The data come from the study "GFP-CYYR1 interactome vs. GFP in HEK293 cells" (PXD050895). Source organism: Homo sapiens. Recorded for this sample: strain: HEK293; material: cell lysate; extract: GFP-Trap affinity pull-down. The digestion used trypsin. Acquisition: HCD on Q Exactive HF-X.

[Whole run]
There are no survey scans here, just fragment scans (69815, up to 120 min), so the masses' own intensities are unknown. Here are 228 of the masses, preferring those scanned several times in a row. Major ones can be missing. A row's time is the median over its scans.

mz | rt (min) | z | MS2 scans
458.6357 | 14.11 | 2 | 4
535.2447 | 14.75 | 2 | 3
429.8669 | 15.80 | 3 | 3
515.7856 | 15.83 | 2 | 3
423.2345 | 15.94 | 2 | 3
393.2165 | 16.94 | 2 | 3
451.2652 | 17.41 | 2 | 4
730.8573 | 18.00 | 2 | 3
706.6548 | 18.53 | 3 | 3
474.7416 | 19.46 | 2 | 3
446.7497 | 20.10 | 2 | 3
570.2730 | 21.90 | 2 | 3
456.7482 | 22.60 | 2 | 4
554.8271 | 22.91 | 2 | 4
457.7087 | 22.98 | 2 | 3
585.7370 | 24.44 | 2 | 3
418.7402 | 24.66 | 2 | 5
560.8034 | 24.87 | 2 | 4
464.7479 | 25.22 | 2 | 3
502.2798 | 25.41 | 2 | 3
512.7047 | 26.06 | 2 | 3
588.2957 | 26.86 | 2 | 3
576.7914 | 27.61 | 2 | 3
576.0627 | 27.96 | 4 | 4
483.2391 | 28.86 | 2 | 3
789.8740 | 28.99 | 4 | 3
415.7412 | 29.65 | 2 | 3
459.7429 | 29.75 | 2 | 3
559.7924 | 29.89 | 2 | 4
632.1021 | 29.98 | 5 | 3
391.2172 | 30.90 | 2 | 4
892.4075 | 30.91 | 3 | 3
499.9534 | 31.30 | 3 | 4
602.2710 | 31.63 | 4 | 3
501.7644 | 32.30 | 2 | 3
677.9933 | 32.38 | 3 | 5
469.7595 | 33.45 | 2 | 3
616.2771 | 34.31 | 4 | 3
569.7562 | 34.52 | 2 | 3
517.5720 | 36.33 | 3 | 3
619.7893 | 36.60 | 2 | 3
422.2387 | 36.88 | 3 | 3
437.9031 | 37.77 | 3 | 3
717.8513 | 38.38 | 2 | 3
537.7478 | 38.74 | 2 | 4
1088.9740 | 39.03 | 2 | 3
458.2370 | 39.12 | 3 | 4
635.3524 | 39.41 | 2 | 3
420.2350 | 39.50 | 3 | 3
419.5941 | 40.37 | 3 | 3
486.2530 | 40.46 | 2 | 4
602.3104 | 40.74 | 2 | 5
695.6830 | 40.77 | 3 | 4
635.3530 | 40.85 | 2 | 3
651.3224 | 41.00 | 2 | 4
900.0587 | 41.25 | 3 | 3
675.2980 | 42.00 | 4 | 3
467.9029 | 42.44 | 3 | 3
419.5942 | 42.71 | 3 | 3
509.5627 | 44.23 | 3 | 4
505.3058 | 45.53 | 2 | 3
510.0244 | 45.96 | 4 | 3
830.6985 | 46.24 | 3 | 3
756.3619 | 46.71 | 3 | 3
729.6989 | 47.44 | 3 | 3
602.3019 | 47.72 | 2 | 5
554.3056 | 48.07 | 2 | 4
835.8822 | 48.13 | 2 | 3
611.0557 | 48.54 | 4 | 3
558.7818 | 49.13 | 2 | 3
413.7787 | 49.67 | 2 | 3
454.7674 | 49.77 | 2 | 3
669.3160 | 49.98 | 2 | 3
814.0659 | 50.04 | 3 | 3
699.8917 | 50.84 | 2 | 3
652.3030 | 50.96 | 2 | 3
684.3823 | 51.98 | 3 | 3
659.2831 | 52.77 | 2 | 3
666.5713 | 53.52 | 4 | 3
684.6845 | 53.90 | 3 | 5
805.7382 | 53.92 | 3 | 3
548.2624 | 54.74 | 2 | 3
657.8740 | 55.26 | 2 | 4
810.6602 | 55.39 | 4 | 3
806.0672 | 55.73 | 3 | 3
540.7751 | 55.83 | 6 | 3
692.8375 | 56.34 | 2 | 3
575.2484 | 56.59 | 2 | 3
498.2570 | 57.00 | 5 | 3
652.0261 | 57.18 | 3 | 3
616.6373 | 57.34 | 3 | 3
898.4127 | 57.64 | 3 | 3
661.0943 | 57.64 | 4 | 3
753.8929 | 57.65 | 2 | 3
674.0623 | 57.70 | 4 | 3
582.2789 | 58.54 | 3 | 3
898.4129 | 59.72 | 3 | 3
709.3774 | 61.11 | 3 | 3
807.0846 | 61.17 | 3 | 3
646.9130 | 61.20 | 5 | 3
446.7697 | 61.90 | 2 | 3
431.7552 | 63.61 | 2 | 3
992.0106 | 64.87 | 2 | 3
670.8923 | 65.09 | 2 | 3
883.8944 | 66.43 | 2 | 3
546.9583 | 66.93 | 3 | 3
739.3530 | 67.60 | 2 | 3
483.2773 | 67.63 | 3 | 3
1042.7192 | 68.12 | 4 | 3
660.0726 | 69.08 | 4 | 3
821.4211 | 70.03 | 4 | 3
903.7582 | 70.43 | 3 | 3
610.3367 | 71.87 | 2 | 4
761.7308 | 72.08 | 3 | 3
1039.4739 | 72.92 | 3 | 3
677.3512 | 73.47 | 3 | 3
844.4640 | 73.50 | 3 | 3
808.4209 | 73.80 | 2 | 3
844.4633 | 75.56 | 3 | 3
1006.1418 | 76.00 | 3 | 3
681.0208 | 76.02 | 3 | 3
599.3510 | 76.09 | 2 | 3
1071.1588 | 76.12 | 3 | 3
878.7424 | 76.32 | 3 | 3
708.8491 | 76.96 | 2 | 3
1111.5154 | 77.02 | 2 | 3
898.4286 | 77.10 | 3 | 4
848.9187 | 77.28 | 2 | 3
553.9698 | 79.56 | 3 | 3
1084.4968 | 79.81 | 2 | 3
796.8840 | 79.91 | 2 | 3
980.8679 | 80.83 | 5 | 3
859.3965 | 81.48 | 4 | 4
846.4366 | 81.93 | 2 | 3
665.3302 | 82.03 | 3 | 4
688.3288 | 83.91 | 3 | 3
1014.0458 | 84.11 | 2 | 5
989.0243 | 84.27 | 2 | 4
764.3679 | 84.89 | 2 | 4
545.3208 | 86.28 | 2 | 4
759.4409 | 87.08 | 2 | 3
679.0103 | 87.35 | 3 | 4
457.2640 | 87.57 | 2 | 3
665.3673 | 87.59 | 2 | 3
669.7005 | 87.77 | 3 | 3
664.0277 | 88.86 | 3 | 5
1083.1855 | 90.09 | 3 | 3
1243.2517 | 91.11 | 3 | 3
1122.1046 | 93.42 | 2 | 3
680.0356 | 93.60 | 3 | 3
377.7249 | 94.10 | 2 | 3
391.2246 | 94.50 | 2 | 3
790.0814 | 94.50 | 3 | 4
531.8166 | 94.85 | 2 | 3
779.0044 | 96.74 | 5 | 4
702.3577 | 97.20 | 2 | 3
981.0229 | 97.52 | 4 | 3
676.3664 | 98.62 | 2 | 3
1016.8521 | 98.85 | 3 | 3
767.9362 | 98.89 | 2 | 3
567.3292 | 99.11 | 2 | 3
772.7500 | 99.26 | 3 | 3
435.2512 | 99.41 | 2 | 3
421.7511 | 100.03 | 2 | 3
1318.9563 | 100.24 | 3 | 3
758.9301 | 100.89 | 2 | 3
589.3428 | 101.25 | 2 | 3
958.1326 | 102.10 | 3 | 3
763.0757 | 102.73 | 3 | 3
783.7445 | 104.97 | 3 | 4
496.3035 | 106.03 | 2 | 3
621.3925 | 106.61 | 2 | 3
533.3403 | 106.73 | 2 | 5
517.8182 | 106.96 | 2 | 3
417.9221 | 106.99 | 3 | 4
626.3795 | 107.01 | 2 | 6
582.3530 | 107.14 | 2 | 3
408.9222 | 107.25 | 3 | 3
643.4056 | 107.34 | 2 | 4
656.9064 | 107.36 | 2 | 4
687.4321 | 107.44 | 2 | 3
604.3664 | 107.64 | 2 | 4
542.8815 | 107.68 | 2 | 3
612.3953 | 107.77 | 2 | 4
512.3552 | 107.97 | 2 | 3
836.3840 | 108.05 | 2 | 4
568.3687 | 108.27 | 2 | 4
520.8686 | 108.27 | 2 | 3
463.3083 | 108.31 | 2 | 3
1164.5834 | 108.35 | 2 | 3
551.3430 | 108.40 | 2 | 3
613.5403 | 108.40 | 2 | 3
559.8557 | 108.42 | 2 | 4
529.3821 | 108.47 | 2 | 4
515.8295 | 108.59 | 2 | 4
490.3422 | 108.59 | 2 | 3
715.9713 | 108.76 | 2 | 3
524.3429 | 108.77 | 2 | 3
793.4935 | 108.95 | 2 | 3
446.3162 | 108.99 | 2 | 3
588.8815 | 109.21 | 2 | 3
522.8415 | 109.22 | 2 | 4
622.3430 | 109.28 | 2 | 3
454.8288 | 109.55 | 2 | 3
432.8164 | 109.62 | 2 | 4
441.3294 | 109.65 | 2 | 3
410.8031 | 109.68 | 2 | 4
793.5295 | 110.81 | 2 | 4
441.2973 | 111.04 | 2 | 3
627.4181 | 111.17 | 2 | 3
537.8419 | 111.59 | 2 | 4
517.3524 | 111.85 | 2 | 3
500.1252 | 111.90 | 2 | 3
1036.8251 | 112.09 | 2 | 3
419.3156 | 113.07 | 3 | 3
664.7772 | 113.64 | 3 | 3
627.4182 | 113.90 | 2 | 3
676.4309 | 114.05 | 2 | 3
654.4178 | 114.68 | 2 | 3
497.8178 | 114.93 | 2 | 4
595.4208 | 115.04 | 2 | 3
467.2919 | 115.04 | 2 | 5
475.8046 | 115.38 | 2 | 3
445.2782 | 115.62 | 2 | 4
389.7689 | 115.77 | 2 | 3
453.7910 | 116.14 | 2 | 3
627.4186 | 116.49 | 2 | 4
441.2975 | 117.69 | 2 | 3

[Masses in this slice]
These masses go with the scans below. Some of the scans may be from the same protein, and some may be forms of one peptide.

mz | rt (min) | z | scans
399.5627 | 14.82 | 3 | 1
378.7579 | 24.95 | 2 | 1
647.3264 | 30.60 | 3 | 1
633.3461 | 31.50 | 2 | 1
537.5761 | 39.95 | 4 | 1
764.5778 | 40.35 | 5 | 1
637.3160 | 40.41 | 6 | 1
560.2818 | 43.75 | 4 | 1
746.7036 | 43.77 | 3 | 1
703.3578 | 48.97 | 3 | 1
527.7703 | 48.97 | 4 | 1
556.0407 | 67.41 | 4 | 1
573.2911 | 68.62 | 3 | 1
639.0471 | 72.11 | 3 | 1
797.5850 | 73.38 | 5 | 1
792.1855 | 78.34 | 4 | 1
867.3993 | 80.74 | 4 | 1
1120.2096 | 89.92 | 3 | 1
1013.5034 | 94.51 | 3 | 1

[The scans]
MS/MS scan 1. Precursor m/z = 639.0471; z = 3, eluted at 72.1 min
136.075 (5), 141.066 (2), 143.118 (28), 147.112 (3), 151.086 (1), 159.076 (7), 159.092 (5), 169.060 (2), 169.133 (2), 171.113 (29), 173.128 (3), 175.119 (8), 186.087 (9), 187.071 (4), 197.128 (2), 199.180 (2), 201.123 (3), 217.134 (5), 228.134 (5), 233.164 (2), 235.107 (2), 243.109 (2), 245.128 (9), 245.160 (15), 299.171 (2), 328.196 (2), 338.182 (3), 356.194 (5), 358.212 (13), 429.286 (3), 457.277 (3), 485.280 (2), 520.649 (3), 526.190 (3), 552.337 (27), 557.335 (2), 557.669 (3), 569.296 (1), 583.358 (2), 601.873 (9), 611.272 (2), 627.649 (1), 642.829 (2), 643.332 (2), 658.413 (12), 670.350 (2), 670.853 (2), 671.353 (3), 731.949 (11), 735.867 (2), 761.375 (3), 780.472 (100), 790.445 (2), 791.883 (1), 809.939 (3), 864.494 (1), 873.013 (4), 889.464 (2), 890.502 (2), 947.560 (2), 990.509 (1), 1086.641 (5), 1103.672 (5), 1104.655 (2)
Peak labels: 175.119 y(1), 583.358 y(5), 1103.672 y(10), 552.337 y(10)^2+, 601.873 y(11)^2+, 658.413 y(12)^2+, 731.949 y(13)^2+, 780.472 y(14)^2+, 873.013 y(16)^2+, 171.113 b(2), 228.134 b(3), 356.194 b(4), 1086.641 y(10)-NH3, 864.494 y(16)-NH3^2+, 338.182 b(4)-H2O, 143.118 a(2), 328.196 a(4), 169.133 int(VP-CO), 186.087 int(GQ), 197.128 int(VP), 217.134 int(PF-CO), 245.128 int(PF), 299.171 int(LGQ), 358.212 int(PFL), 457.277 int(PFLV)
Assignment: GLGQPFLVPVPARPPLTR
Certainty: firm

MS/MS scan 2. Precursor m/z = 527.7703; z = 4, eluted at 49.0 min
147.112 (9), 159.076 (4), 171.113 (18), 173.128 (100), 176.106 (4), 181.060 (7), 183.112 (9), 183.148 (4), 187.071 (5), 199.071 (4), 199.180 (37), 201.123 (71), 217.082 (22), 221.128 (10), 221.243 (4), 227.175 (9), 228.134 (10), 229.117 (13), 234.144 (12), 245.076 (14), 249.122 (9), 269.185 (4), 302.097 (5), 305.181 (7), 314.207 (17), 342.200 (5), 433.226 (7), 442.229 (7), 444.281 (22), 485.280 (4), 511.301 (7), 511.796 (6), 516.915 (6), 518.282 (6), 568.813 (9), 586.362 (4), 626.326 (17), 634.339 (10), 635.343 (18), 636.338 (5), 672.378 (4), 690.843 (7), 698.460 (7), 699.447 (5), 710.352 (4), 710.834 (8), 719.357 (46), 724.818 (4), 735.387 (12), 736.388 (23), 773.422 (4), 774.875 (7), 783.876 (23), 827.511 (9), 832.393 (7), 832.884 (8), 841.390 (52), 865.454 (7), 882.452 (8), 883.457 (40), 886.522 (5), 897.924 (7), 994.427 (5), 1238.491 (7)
Peak labels: 147.112 y(1), 234.144 y(2), 444.281 y(4), 511.301 y(10)^2+, 568.813 y(11)^2+, 626.326 y(12)^2+, 690.843 y(13)^2+, 719.357 y(14)^2+, 783.876 y(15)^2+, 841.390 y(16)^2+, 897.924 y(17)^2+, 201.123 b(2), 314.207 b(3), 710.352 y(14)-H2O^2+, 710.834 y(14)-NH3^2+, 774.875 y(15)-H2O^2+, 832.393 y(16)-H2O^2+, 183.112 b(2)-H2O, 173.128 a(2), 159.076 int(EG-CO), 171.113 int(LG), 187.071 int(EG), 199.180 int(LI-CO), 217.082 int(DE-CO), 227.175 int(LI), 229.117 int(ID), 245.076 int(DE), 302.097 int(DEG), 342.200 int(IID)
Assignment: SLIIDEGEDDLGRGGHPLSK
Certainty: firm

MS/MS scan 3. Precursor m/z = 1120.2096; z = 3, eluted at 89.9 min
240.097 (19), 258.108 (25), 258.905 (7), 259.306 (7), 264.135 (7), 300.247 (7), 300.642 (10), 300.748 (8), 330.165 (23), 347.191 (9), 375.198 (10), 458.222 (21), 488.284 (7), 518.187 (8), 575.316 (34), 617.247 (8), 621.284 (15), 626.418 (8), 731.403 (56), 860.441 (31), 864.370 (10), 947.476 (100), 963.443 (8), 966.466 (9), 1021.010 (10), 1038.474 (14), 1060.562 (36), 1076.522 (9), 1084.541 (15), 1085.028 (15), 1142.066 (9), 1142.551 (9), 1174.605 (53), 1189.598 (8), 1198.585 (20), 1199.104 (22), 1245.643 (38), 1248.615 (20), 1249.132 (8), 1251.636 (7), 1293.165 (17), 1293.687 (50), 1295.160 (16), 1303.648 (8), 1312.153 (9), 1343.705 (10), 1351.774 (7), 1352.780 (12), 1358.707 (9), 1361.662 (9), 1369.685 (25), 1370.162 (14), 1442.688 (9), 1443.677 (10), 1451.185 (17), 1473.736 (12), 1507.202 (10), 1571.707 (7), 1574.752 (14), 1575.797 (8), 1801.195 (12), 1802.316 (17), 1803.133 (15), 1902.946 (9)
Peak labels: 375.198 y(3), 488.284 y(4), 575.316 y(5), 731.403 y(7), 860.441 y(8), 947.476 y(9), 1060.562 y(10), 1174.605 y(11), 1245.643 y(12), 1358.707 y(13), 1473.736 y(14), 1902.946 y(19), 1084.541 y(22)^2+, 1142.066 y(23)^2+, 1198.585 y(24)^2+, 1312.153 y(26)^2+, 1369.685 y(27)^2+, 330.165 b(3), 458.222 b(4), 621.284 b(5), 864.370 b(7), 963.443 b(8), 1076.522 b(9), 1189.598 y(24)-H2O^2+, 1303.648 y(26)-NH3^2+, 1442.688 y(28)-NH3^2+, 240.097 int(EQ-H2O), 258.108 int(EQ)
Assignment: SLEQYDQVLDGAHGASLTDLANLSEGVSLAER
Certainty: good

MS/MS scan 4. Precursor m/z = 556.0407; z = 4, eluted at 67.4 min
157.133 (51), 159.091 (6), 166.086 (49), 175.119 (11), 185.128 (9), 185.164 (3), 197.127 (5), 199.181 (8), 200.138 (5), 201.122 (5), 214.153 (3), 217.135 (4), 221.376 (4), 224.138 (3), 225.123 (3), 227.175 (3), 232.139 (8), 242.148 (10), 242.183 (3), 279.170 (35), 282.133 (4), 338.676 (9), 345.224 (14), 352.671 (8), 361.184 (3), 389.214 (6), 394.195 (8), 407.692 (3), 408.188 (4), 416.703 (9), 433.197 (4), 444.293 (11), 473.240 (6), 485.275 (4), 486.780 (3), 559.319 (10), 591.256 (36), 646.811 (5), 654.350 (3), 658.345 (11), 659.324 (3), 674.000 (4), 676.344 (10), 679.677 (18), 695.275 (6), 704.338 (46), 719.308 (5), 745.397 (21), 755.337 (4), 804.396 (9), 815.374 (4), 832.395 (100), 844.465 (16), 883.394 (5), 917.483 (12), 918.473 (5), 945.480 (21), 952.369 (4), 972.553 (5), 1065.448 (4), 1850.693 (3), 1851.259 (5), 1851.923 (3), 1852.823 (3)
Peak labels: 175.119 y(1), 232.139 y(2), 345.224 y(3), 444.293 y(4), 559.319 y(5), 745.397 y(6), 844.465 y(7), 972.553 y(8), 486.780 y(8)^2+, 945.480 y(15)^2+, 473.240 y(15)^4+, 679.677 y(16)^3+, 185.128 b(2), 157.133 a(2), 159.091 immonium W
Assignment: AIFRM[Oxidation]EDEQLKVWDVIGR
Certainty: firm

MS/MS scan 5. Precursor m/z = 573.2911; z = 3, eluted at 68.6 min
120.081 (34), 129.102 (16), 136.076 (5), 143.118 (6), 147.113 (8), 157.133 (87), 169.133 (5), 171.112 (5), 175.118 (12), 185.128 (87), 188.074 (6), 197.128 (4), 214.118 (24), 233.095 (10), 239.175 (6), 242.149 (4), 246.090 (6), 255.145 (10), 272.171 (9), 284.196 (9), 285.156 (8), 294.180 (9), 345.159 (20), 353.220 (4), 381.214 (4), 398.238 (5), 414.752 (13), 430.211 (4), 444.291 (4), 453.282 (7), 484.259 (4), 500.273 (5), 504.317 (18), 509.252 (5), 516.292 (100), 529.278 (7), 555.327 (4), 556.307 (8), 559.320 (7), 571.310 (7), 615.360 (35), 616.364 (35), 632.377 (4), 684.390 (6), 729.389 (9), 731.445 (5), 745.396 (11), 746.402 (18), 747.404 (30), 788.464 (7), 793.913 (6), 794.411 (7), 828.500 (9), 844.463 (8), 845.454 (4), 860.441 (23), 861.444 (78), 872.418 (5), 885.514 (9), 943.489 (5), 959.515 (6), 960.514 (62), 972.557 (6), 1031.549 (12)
Compared with scan 4, this peptide measures about 503.28 Da lighter. The peaks in common include scan 4's y(1), y(4), y(5), y(6), y(7) and y(8).
Peak labels: 175.118 y(1), 444.291 y(4), 559.320 y(5), 745.396 y(6), 844.463 y(7), 972.557 y(8), 729.389 y(12)^2+, 793.913 y(13)^2+, 233.095 a(2), 794.411 y(13)^2+ 13C
Assignment: MEDEQLKVWDVIGR
Certainty: good

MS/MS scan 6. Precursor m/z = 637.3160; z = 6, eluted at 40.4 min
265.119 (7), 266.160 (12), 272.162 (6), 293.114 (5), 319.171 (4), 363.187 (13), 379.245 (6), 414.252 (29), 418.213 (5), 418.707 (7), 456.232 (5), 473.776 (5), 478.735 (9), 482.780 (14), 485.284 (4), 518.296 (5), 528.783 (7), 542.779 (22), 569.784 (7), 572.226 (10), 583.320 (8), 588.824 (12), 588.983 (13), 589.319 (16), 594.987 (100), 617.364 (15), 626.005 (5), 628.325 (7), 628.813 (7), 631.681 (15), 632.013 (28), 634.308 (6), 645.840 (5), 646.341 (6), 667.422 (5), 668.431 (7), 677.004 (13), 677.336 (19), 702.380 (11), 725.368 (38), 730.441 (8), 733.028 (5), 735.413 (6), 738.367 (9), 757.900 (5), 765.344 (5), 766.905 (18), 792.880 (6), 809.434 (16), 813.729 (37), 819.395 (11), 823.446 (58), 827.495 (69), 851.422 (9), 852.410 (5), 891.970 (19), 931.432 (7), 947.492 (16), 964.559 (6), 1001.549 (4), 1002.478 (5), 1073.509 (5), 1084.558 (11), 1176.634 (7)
Peak labels: 319.171 y(3), 456.232 y(4), 725.368 y(7), 363.187 y(7)^2+, 569.784 y(11)^2+, 634.308 y(12)^2+, 583.320 b(5), 677.004 b(17)^3+, 738.367 b(19)^3+, 813.729 b(21)^3+, 851.422 b(22)^3+, 418.213 y(8)-H2O^2+, 418.707 y(8)-NH3^2+, 677.336 b(17)^3+ 13C
Assignment: TDRPLPENPYHSRPRPDPSPEIEGDLQPATHGSR
Certainty: good
Looks chimeric with: KHLEINPDHPIVETLR, 3+, precursor 637.69. Ions: 266.160 b(2), 379.245 b(3), 518.296 y(4), 617.364 y(5), 730.441 y(6), 735.413 b(6), 827.495 y(7), 947.492 b(8), 964.559 y(8), 1084.558 b(9), 1176.634 y(10)

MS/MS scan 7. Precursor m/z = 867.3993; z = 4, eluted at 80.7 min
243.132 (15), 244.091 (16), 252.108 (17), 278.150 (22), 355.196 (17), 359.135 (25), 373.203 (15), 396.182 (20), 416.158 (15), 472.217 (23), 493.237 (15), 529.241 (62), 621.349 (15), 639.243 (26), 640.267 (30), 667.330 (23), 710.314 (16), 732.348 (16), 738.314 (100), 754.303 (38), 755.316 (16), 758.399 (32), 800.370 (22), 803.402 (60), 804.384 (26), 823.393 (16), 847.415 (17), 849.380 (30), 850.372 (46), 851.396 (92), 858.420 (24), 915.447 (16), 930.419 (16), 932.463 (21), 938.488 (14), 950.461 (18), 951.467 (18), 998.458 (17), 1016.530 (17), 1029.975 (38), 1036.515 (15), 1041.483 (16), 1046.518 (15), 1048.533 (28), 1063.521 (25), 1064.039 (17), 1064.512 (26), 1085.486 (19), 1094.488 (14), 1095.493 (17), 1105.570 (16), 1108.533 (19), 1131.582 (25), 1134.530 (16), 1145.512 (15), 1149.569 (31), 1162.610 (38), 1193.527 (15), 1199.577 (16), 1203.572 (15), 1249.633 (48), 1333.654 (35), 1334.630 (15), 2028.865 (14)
Peak labels: 278.150 y(2), 1029.975 y(17)^2+, 1094.488 y(18)^2+, 252.108 b(2), 639.243 b(7), 738.314 b(8), 851.396 b(9), 950.461 b(10), 1064.512 b(11), 1085.486 y(18)-H2O^2+, 1193.527 y(20)-NH3^2+, 932.463 b(10)-H2O, 710.314 a(8), 1036.515 a(11), 244.091 int(EGG), 416.158 int(YDH), 951.467 b(10) 13C
Assignment: NHSEGGGVIVNNTESILM[Oxidation]SYDHVELTFNDMK
Certainty: fair
Other possibilities: NHSEGGGVIVNNTESILMSYDHVELTFNDM[Oxidation]K [speculative]
The site of the modification is ambiguous.

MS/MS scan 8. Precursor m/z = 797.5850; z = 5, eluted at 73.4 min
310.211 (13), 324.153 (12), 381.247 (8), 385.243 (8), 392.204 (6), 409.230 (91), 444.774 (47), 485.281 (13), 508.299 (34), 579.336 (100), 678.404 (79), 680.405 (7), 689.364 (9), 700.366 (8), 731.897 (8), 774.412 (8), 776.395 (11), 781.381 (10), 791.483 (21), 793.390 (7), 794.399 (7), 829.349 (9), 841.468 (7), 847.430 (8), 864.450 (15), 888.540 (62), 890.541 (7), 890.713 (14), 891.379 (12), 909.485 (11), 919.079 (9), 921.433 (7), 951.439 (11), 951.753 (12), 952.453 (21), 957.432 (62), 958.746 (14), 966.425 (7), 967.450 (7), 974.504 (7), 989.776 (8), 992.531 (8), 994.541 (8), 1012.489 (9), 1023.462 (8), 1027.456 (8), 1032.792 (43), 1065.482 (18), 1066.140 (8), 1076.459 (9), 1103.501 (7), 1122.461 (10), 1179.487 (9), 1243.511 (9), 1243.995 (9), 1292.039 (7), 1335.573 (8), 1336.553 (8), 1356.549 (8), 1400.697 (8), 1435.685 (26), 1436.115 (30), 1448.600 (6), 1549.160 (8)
Peak labels: 409.230 y(3), 508.299 y(4), 579.336 y(5), 678.404 y(6), 791.483 y(7), 888.540 y(8), 444.774 y(8)^2+, 385.243 b(4), 919.079 b(24)^3+, 957.432 b(25)^3+, 989.776 b(26)^3+, 1032.792 b(27)^3+, 392.204 y(3)-NH3, 310.211 int(PLV), 324.153 int(PEP), 381.247 int(PLVA)
Assignment: SLAIELLDKVNNPDHSTYHDFDDDDPEPLVAVPHR
Certainty: good

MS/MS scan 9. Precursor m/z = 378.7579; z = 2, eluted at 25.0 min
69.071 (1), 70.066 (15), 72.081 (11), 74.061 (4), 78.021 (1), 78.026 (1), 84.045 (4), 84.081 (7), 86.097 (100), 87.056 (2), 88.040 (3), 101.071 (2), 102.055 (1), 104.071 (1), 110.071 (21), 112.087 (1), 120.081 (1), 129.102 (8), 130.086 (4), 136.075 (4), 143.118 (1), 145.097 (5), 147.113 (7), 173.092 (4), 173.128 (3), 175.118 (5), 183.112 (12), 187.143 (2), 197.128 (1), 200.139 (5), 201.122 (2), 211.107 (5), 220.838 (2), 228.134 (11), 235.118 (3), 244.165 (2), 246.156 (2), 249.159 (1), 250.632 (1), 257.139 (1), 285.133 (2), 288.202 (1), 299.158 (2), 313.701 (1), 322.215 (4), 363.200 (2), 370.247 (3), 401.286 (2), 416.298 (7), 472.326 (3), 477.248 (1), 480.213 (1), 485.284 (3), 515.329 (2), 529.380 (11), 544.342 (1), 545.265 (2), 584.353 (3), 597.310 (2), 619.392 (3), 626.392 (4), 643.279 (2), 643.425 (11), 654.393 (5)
Peak labels: 175.118 y(1), 288.202 y(2), 416.298 y(3), 529.380 y(4), 643.425 y(6), 322.215 y(6)^2+, 228.134 b(3), 626.392 y(6)-NH3, 313.701 y(6)-NH3^2+, 143.118 a(2), 200.139 a(3), 370.247 precursor-NH3^2+, 84.081 immonium K-NH3, 86.097 immonium L/I, 112.087 immonium R-NH3
Assignment: IGGIKLR
Certainty: good

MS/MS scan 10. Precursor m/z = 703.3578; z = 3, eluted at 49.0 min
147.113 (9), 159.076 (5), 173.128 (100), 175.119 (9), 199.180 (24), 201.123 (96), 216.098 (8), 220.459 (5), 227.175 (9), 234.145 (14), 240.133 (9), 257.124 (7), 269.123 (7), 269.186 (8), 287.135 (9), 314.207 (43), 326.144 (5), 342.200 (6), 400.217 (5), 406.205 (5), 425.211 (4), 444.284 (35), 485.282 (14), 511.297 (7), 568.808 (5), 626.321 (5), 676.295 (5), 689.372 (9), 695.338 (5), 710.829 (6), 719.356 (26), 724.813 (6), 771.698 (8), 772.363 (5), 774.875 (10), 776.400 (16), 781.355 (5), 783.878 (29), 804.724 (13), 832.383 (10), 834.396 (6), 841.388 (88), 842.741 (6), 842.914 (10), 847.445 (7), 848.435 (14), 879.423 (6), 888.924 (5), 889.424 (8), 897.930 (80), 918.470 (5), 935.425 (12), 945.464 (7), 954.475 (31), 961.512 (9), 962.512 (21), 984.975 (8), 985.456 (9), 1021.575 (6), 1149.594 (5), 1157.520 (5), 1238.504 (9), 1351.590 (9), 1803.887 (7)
The same neutral mass as scan 2, in a different charge state and at about the same time. Shared peaks include scan 2's y(4), y(10)^2+, y(11)^2+, y(12)^2+, y(14)^2+, y(15)^2+, y(16)^2+ and y(17)^2+.
Peak labels: 147.113 y(1), 234.145 y(2), 444.284 y(4), 511.297 y(10)^2+, 568.808 y(11)^2+, 626.321 y(12)^2+, 719.356 y(14)^2+, 783.878 y(15)^2+, 841.388 y(16)^2+, 897.930 y(17)^2+, 954.475 y(18)^2+, 201.123 b(2), 314.207 b(3), 774.875 y(15)-H2O^2+, 832.383 y(16)-H2O^2+, 888.924 y(17)-H2O^2+, 889.424 y(17)-NH3^2+, 945.464 y(18)-H2O^2+, 173.128 a(2), 199.180 int(LI-CO), 227.175 int(LI), 342.200 int(IID)
Assignment: SLIIDEGEDDLGRGGHPLSK
Certainty: firm

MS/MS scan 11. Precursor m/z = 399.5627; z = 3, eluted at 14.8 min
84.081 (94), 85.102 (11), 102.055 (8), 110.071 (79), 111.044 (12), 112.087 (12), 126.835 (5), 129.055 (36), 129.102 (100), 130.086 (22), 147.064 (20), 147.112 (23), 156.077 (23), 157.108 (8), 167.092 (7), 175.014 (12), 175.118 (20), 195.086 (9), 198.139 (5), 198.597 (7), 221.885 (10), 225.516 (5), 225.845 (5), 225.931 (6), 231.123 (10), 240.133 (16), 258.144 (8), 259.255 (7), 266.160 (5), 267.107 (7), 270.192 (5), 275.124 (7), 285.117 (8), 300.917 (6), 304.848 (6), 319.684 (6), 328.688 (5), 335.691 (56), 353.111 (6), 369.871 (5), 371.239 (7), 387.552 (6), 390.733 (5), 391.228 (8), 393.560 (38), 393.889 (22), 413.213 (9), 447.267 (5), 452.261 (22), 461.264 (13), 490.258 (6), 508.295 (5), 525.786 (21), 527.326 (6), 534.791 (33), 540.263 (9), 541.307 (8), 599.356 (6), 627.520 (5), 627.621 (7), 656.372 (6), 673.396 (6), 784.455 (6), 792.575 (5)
Peak labels: 147.112 y(1), 413.213 y(3), 534.791 y(9)^2+, 461.264 b(8)^2+, 525.786 b(9)^2+, 129.102 y(1)-H2O, 130.086 y(1)-NH3, 258.144 y(2)-H2O, 198.597 y(3)-NH3^2+, 452.261 b(8)-H2O^2+, 393.560 precursor-H2O^3+, 393.889 precursor-NH3^3+, 84.081 immonium K-NH3, 102.055 immonium E, 110.071 immonium H, 112.087 immonium R-NH3
Assignment: KASRILDHEK
Certainty: good

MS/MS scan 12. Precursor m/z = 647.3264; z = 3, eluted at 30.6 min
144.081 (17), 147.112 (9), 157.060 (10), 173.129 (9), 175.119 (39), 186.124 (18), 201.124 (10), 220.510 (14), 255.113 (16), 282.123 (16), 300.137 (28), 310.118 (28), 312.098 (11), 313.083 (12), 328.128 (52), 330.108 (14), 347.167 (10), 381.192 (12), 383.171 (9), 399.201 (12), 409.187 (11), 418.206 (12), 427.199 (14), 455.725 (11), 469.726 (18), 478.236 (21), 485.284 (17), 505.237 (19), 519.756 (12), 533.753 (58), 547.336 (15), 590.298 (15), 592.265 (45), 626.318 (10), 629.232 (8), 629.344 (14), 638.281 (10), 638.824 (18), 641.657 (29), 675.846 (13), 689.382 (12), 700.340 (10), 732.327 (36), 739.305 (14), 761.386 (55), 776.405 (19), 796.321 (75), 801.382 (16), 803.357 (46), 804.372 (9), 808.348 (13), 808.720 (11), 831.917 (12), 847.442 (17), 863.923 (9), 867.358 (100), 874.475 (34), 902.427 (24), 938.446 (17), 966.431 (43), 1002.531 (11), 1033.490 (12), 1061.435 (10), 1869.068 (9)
Peak labels: 175.119 y(1), 761.386 y(8), 381.192 y(8)^2+, 874.475 y(9), 1002.531 y(10), 700.340 b(7), 801.382 b(8), 938.446 b(9), 469.726 b(9)^2+, 533.753 b(10)^2+, 590.298 b(11)^2+, 629.344 y(6)-H2O, 641.657 precursor-NH3^3+
Assignment: SGDRNGLTHQLGGLSQGSR
Certainty: good

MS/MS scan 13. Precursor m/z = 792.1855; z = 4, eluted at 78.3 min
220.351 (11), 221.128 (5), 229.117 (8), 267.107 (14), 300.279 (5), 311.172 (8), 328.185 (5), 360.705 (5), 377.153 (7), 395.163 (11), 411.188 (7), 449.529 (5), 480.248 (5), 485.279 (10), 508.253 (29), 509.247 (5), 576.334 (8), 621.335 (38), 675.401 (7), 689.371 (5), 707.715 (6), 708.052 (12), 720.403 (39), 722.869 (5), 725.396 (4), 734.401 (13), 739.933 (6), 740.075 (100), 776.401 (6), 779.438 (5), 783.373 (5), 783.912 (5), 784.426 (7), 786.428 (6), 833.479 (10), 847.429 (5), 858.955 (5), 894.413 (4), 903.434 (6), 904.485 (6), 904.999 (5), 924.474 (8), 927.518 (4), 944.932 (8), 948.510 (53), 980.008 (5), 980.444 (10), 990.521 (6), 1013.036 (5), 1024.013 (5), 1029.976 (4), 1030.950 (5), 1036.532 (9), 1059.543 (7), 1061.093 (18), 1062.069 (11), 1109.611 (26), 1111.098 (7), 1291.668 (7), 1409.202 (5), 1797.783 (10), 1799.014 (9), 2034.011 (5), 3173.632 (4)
Peak labels: 576.334 y(5), 675.401 y(6), 1291.668 y(12), 1061.093 y(19)^2+, 707.715 y(19)^3+, 1109.611 y(20)^2+, 740.075 y(20)^3+, 267.107 b(2), 395.163 b(3), 508.253 b(4), 621.335 b(5), 311.172 b(5)^2+, 720.403 b(6), 360.705 b(6)^2+, 833.479 b(7), 948.510 b(8), 377.153 b(3)-H2O, 229.117 int(LD), 328.185 int(VLD), 411.188 int(DPPT), 708.052 y(19)^3+ 13C
Assignment: HEQILVLDPPTDLKFKGPFTDVVTTNLK
Certainty: good

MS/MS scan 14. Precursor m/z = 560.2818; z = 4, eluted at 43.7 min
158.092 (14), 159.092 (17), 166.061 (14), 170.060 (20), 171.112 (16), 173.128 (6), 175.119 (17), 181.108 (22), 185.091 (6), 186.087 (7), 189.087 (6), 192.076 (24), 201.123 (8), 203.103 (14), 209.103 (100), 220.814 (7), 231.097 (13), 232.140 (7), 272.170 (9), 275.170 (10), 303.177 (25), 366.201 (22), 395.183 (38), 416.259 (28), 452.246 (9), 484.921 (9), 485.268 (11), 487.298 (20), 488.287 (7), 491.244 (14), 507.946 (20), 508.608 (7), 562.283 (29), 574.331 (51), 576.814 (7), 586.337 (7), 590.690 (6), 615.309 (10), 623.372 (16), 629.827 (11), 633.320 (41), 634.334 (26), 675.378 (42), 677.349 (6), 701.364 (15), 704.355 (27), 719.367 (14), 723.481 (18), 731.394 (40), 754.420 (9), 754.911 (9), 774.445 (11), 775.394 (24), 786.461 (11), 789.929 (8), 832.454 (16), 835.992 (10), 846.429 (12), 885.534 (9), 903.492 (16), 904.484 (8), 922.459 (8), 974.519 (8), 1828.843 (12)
Peak labels: 175.119 y(1), 232.140 y(2), 303.177 y(3), 416.259 y(4), 487.298 y(5), 574.331 y(6), 675.378 y(7), 774.445 y(8), 922.459 y(17)^2+, 615.309 y(17)^3+, 209.103 b(2), 395.183 b(3), 158.092 y(1)-NH3, 189.087 b(3)-H2O^2+, 181.108 a(2), 159.092 immonium W
Assignment: AHWPTSFHEDKQVTSALAGR
Certainty: firm

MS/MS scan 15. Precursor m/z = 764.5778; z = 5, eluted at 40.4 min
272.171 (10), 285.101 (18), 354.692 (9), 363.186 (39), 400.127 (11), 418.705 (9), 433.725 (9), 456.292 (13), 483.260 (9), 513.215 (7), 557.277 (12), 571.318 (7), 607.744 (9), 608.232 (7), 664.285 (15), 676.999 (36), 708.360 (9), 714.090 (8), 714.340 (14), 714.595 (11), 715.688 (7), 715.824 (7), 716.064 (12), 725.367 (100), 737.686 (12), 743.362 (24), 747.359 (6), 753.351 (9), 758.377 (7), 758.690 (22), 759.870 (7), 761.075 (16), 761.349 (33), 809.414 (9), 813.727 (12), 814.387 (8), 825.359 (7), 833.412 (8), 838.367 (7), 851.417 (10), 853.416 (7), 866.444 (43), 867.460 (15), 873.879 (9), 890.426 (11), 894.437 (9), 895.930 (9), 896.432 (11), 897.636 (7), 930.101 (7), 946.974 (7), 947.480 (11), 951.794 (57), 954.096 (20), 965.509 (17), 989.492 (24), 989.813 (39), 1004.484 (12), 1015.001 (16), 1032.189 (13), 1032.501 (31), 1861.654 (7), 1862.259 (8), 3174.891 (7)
Same neutral mass as scan 6, at another charge and at about the same time. Shared peaks include scan 6's b(17)^3+, b(21)^3+, b(22)^3+, y(7) and y(7)^2+.
Peak labels: 557.277 y(5), 725.367 y(7), 363.186 y(7)^2+, 853.416 y(8), 895.930 y(17)^2+, 809.414 b(7), 1015.001 b(17)^2+, 676.999 b(17)^3+, 813.727 b(21)^3+, 851.417 b(22)^3+, 894.437 b(23)^3+, 951.794 b(25)^3+, 989.492 b(26)^3+, 418.705 y(8)-NH3^2+, 896.432 y(17)^2+ 13C
Assignment: TDRPLPENPYHSRPRPDPSPEIEGDLQPATHGSR
Certainty: good

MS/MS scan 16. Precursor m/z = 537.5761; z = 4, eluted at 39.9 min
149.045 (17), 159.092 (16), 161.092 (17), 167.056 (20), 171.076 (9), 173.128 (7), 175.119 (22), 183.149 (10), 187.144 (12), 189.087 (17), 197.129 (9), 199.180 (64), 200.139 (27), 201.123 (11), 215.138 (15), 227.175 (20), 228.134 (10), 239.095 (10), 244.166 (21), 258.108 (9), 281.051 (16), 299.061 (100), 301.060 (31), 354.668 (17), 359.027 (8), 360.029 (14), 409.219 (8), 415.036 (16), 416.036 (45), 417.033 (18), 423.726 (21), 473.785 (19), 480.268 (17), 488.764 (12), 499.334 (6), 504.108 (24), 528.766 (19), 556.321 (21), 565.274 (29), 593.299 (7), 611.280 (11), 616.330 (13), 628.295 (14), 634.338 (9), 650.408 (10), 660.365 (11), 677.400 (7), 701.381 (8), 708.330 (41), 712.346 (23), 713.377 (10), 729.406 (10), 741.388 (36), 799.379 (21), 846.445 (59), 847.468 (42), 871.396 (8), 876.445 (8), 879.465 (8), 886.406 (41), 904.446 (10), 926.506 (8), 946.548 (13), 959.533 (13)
Peak labels: 175.119 y(1), 650.408 y(5), 946.548 y(8), 473.785 y(8)^2+, 227.175 b(2), 200.139 y(3)-NH3^2+, 199.180 a(2)
Assignment: LLKEVSALHPLPAQPHLKR
Certainty: tentative
Looks chimeric with: STSSFSCLSR, 2+, precursor 537.75. Ions: 189.087 b(2), 565.274 y(5), 712.346 y(6), 799.379 y(7), 886.406 y(8)

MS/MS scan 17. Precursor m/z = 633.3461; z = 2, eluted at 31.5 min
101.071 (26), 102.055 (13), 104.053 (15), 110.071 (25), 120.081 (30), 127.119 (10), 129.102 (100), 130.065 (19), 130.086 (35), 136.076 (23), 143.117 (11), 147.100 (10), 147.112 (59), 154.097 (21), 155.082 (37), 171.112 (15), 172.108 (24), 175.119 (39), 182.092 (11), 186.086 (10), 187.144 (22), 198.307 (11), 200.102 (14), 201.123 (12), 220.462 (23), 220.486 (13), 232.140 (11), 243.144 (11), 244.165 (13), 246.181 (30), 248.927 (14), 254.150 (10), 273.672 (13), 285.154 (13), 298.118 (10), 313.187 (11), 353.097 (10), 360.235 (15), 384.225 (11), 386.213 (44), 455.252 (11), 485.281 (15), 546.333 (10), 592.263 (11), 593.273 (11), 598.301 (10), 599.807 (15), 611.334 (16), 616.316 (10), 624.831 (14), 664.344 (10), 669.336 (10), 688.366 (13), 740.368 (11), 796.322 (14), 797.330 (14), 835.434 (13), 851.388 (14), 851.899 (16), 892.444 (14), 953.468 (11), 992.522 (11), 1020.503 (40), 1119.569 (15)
Peak labels: 147.112 y(1), 246.181 y(2), 688.366 b(6), 835.434 b(7), 892.444 b(8), 1020.503 b(9), 1119.569 b(10), 129.102 y(1)-H2O, 130.086 y(1)-NH3, 285.154 b(5)-H2O^2+, 624.831 precursor-NH3^2+, 101.071 immonium Q, 102.055 immonium E, 120.081 immonium F
Assignment: TRSEITFGQVK
Certainty: firm

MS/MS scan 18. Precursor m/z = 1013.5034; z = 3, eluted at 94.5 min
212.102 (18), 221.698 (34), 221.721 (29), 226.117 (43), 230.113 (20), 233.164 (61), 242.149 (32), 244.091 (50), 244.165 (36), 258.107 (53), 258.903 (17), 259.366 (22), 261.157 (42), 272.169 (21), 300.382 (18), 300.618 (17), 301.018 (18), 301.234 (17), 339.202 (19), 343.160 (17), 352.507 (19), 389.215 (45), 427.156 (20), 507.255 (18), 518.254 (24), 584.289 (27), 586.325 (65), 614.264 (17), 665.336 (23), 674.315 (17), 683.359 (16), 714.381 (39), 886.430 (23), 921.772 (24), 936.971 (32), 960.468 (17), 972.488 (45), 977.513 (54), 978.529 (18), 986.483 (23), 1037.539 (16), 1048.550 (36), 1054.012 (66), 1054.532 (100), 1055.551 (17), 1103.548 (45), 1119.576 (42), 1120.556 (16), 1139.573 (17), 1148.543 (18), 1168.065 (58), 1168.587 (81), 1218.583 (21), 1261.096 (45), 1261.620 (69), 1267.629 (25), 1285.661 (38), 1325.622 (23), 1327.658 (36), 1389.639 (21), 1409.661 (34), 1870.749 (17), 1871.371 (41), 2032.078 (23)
Peak labels: 1218.583 y(11), 886.430 y(16)^2+, 936.971 y(17)^2+, 972.488 y(18)^2+, 1054.012 y(19)^2+, 1103.548 y(20)^2+, 1168.065 y(21)^2+, 1261.096 y(22)^2+, 1325.622 y(23)^2+, 1389.639 y(24)^2+, 261.157 b(2), 389.215 b(3), 518.254 b(4), 1148.543 b(9)-H2O, 1409.661 b(24)-NH3^2+, 233.164 a(2)
Assignment: FLQEWEVYATALLQQANENRQNSTGK
Certainty: good

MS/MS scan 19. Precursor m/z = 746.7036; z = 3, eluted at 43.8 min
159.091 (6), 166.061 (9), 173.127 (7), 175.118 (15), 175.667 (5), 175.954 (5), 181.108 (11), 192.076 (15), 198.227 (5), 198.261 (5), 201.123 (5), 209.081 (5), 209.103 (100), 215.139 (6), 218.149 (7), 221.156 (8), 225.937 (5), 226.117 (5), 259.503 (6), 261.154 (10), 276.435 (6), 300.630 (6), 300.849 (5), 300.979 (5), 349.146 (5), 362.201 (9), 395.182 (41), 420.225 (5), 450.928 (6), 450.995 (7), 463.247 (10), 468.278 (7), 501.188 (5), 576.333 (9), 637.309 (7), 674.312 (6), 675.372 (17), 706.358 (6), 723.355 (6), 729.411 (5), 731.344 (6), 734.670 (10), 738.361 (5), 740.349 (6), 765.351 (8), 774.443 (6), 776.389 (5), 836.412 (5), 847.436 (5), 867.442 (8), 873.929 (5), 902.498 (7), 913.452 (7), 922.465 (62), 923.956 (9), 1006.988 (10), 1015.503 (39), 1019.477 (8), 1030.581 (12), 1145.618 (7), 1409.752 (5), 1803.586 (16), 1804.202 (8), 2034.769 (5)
The same neutral mass as scan 14, in a different charge state and at about the same time. Shared peaks include scan 14's b(2), b(3), y(1), y(7), y(8) and y(17)^2+.
Peak labels: 175.118 y(1), 675.372 y(7), 774.443 y(8), 902.498 y(9), 1030.581 y(10), 1145.618 y(11), 706.358 y(13)^2+, 873.929 y(16)^2+, 922.465 y(17)^2+, 1015.503 y(18)^2+, 209.103 b(2), 395.182 b(3), 913.452 y(17)-H2O^2+, 1006.988 y(18)-NH3^2+, 181.108 a(2), 173.127 int(VT-CO), 201.123 int(VT), 159.091 immonium W
Assignment: AHWPTSFHEDKQVTSALAGR
Certainty: firm

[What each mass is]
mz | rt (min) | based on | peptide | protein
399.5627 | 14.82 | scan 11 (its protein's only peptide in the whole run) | KASRILDHEK | ZNF704 (rests on one peptide)
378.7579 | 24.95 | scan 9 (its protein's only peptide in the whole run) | IGGIKLR | FGFR3 (rests on one peptide)
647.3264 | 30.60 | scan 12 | SGDRNGLTHQLGGLSQGSR | NKAP
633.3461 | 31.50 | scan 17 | TRSEITFGQVK | MAP4K3
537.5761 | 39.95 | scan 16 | LLKEVSALHPLPAQPHLKR (uncertain) | ADAT3, if the peptide is right
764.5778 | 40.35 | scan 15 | TDRPLPENPYHSRPRPDPSPEIEGDLQPATHGSR | NDUFA8
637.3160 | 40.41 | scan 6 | TDRPLPENPYHSRPRPDPSPEIEGDLQPATHGSR | NDUFA8
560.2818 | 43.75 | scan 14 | AHWPTSFHEDKQVTSALAGR | ADAT3
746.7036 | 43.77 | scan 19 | AHWPTSFHEDKQVTSALAGR | ADAT3
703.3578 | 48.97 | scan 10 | SLIIDEGEDDLGRGGHPLSK | CCS
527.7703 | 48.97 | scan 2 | SLIIDEGEDDLGRGGHPLSK | CCS
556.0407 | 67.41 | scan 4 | AIFRM[Oxidation]EDEQLKVWDVIGR | CCS
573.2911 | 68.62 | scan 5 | MEDEQLKVWDVIGR | CCS
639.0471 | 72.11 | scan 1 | GLGQPFLVPVPARPPLTR | ADAT3
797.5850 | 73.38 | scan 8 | SLAIELLDKVNNPDHSTYHDFDDDDPEPLVAVPHR | MAP4K3
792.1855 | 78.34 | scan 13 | HEQILVLDPPTDLKFKGPFTDVVTTNLK | VAPA
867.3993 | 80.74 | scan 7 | NHSEGGGVIVNNTESILM[Oxidation]SYDHVELTFNDMK (site uncertain) | WBP2
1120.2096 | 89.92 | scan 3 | SLEQYDQVLDGAHGASLTDLANLSEGVSLAER | EPS15L1
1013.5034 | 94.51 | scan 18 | FLQEWEVYATALLQQANENRQNSTGK | SDHAF3

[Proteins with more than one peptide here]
- Scans 1, 14 and 19: 2 peptides of Probable inactive tRNA-specific adenosine deaminase-like protein 3 (ADAT3, Q96EY9). These scans cover residues 119-136 and 144-163 of its 351 residues. Scan 16 may belong here too.
- Scans 2, 4, 5 and 10: 3 peptides of Copper chaperone for superoxide dismutase (CCS, O14618). These scans cover residues 179-216 of its 274 residues.
- Scans 8 and 17: 2 peptides of Mitogen-activated protein kinase kinase kinase kinase 3 (MAP4K3, Q8IVH8). These scans cover residues 280-314 and 327-337 of its 894 residues.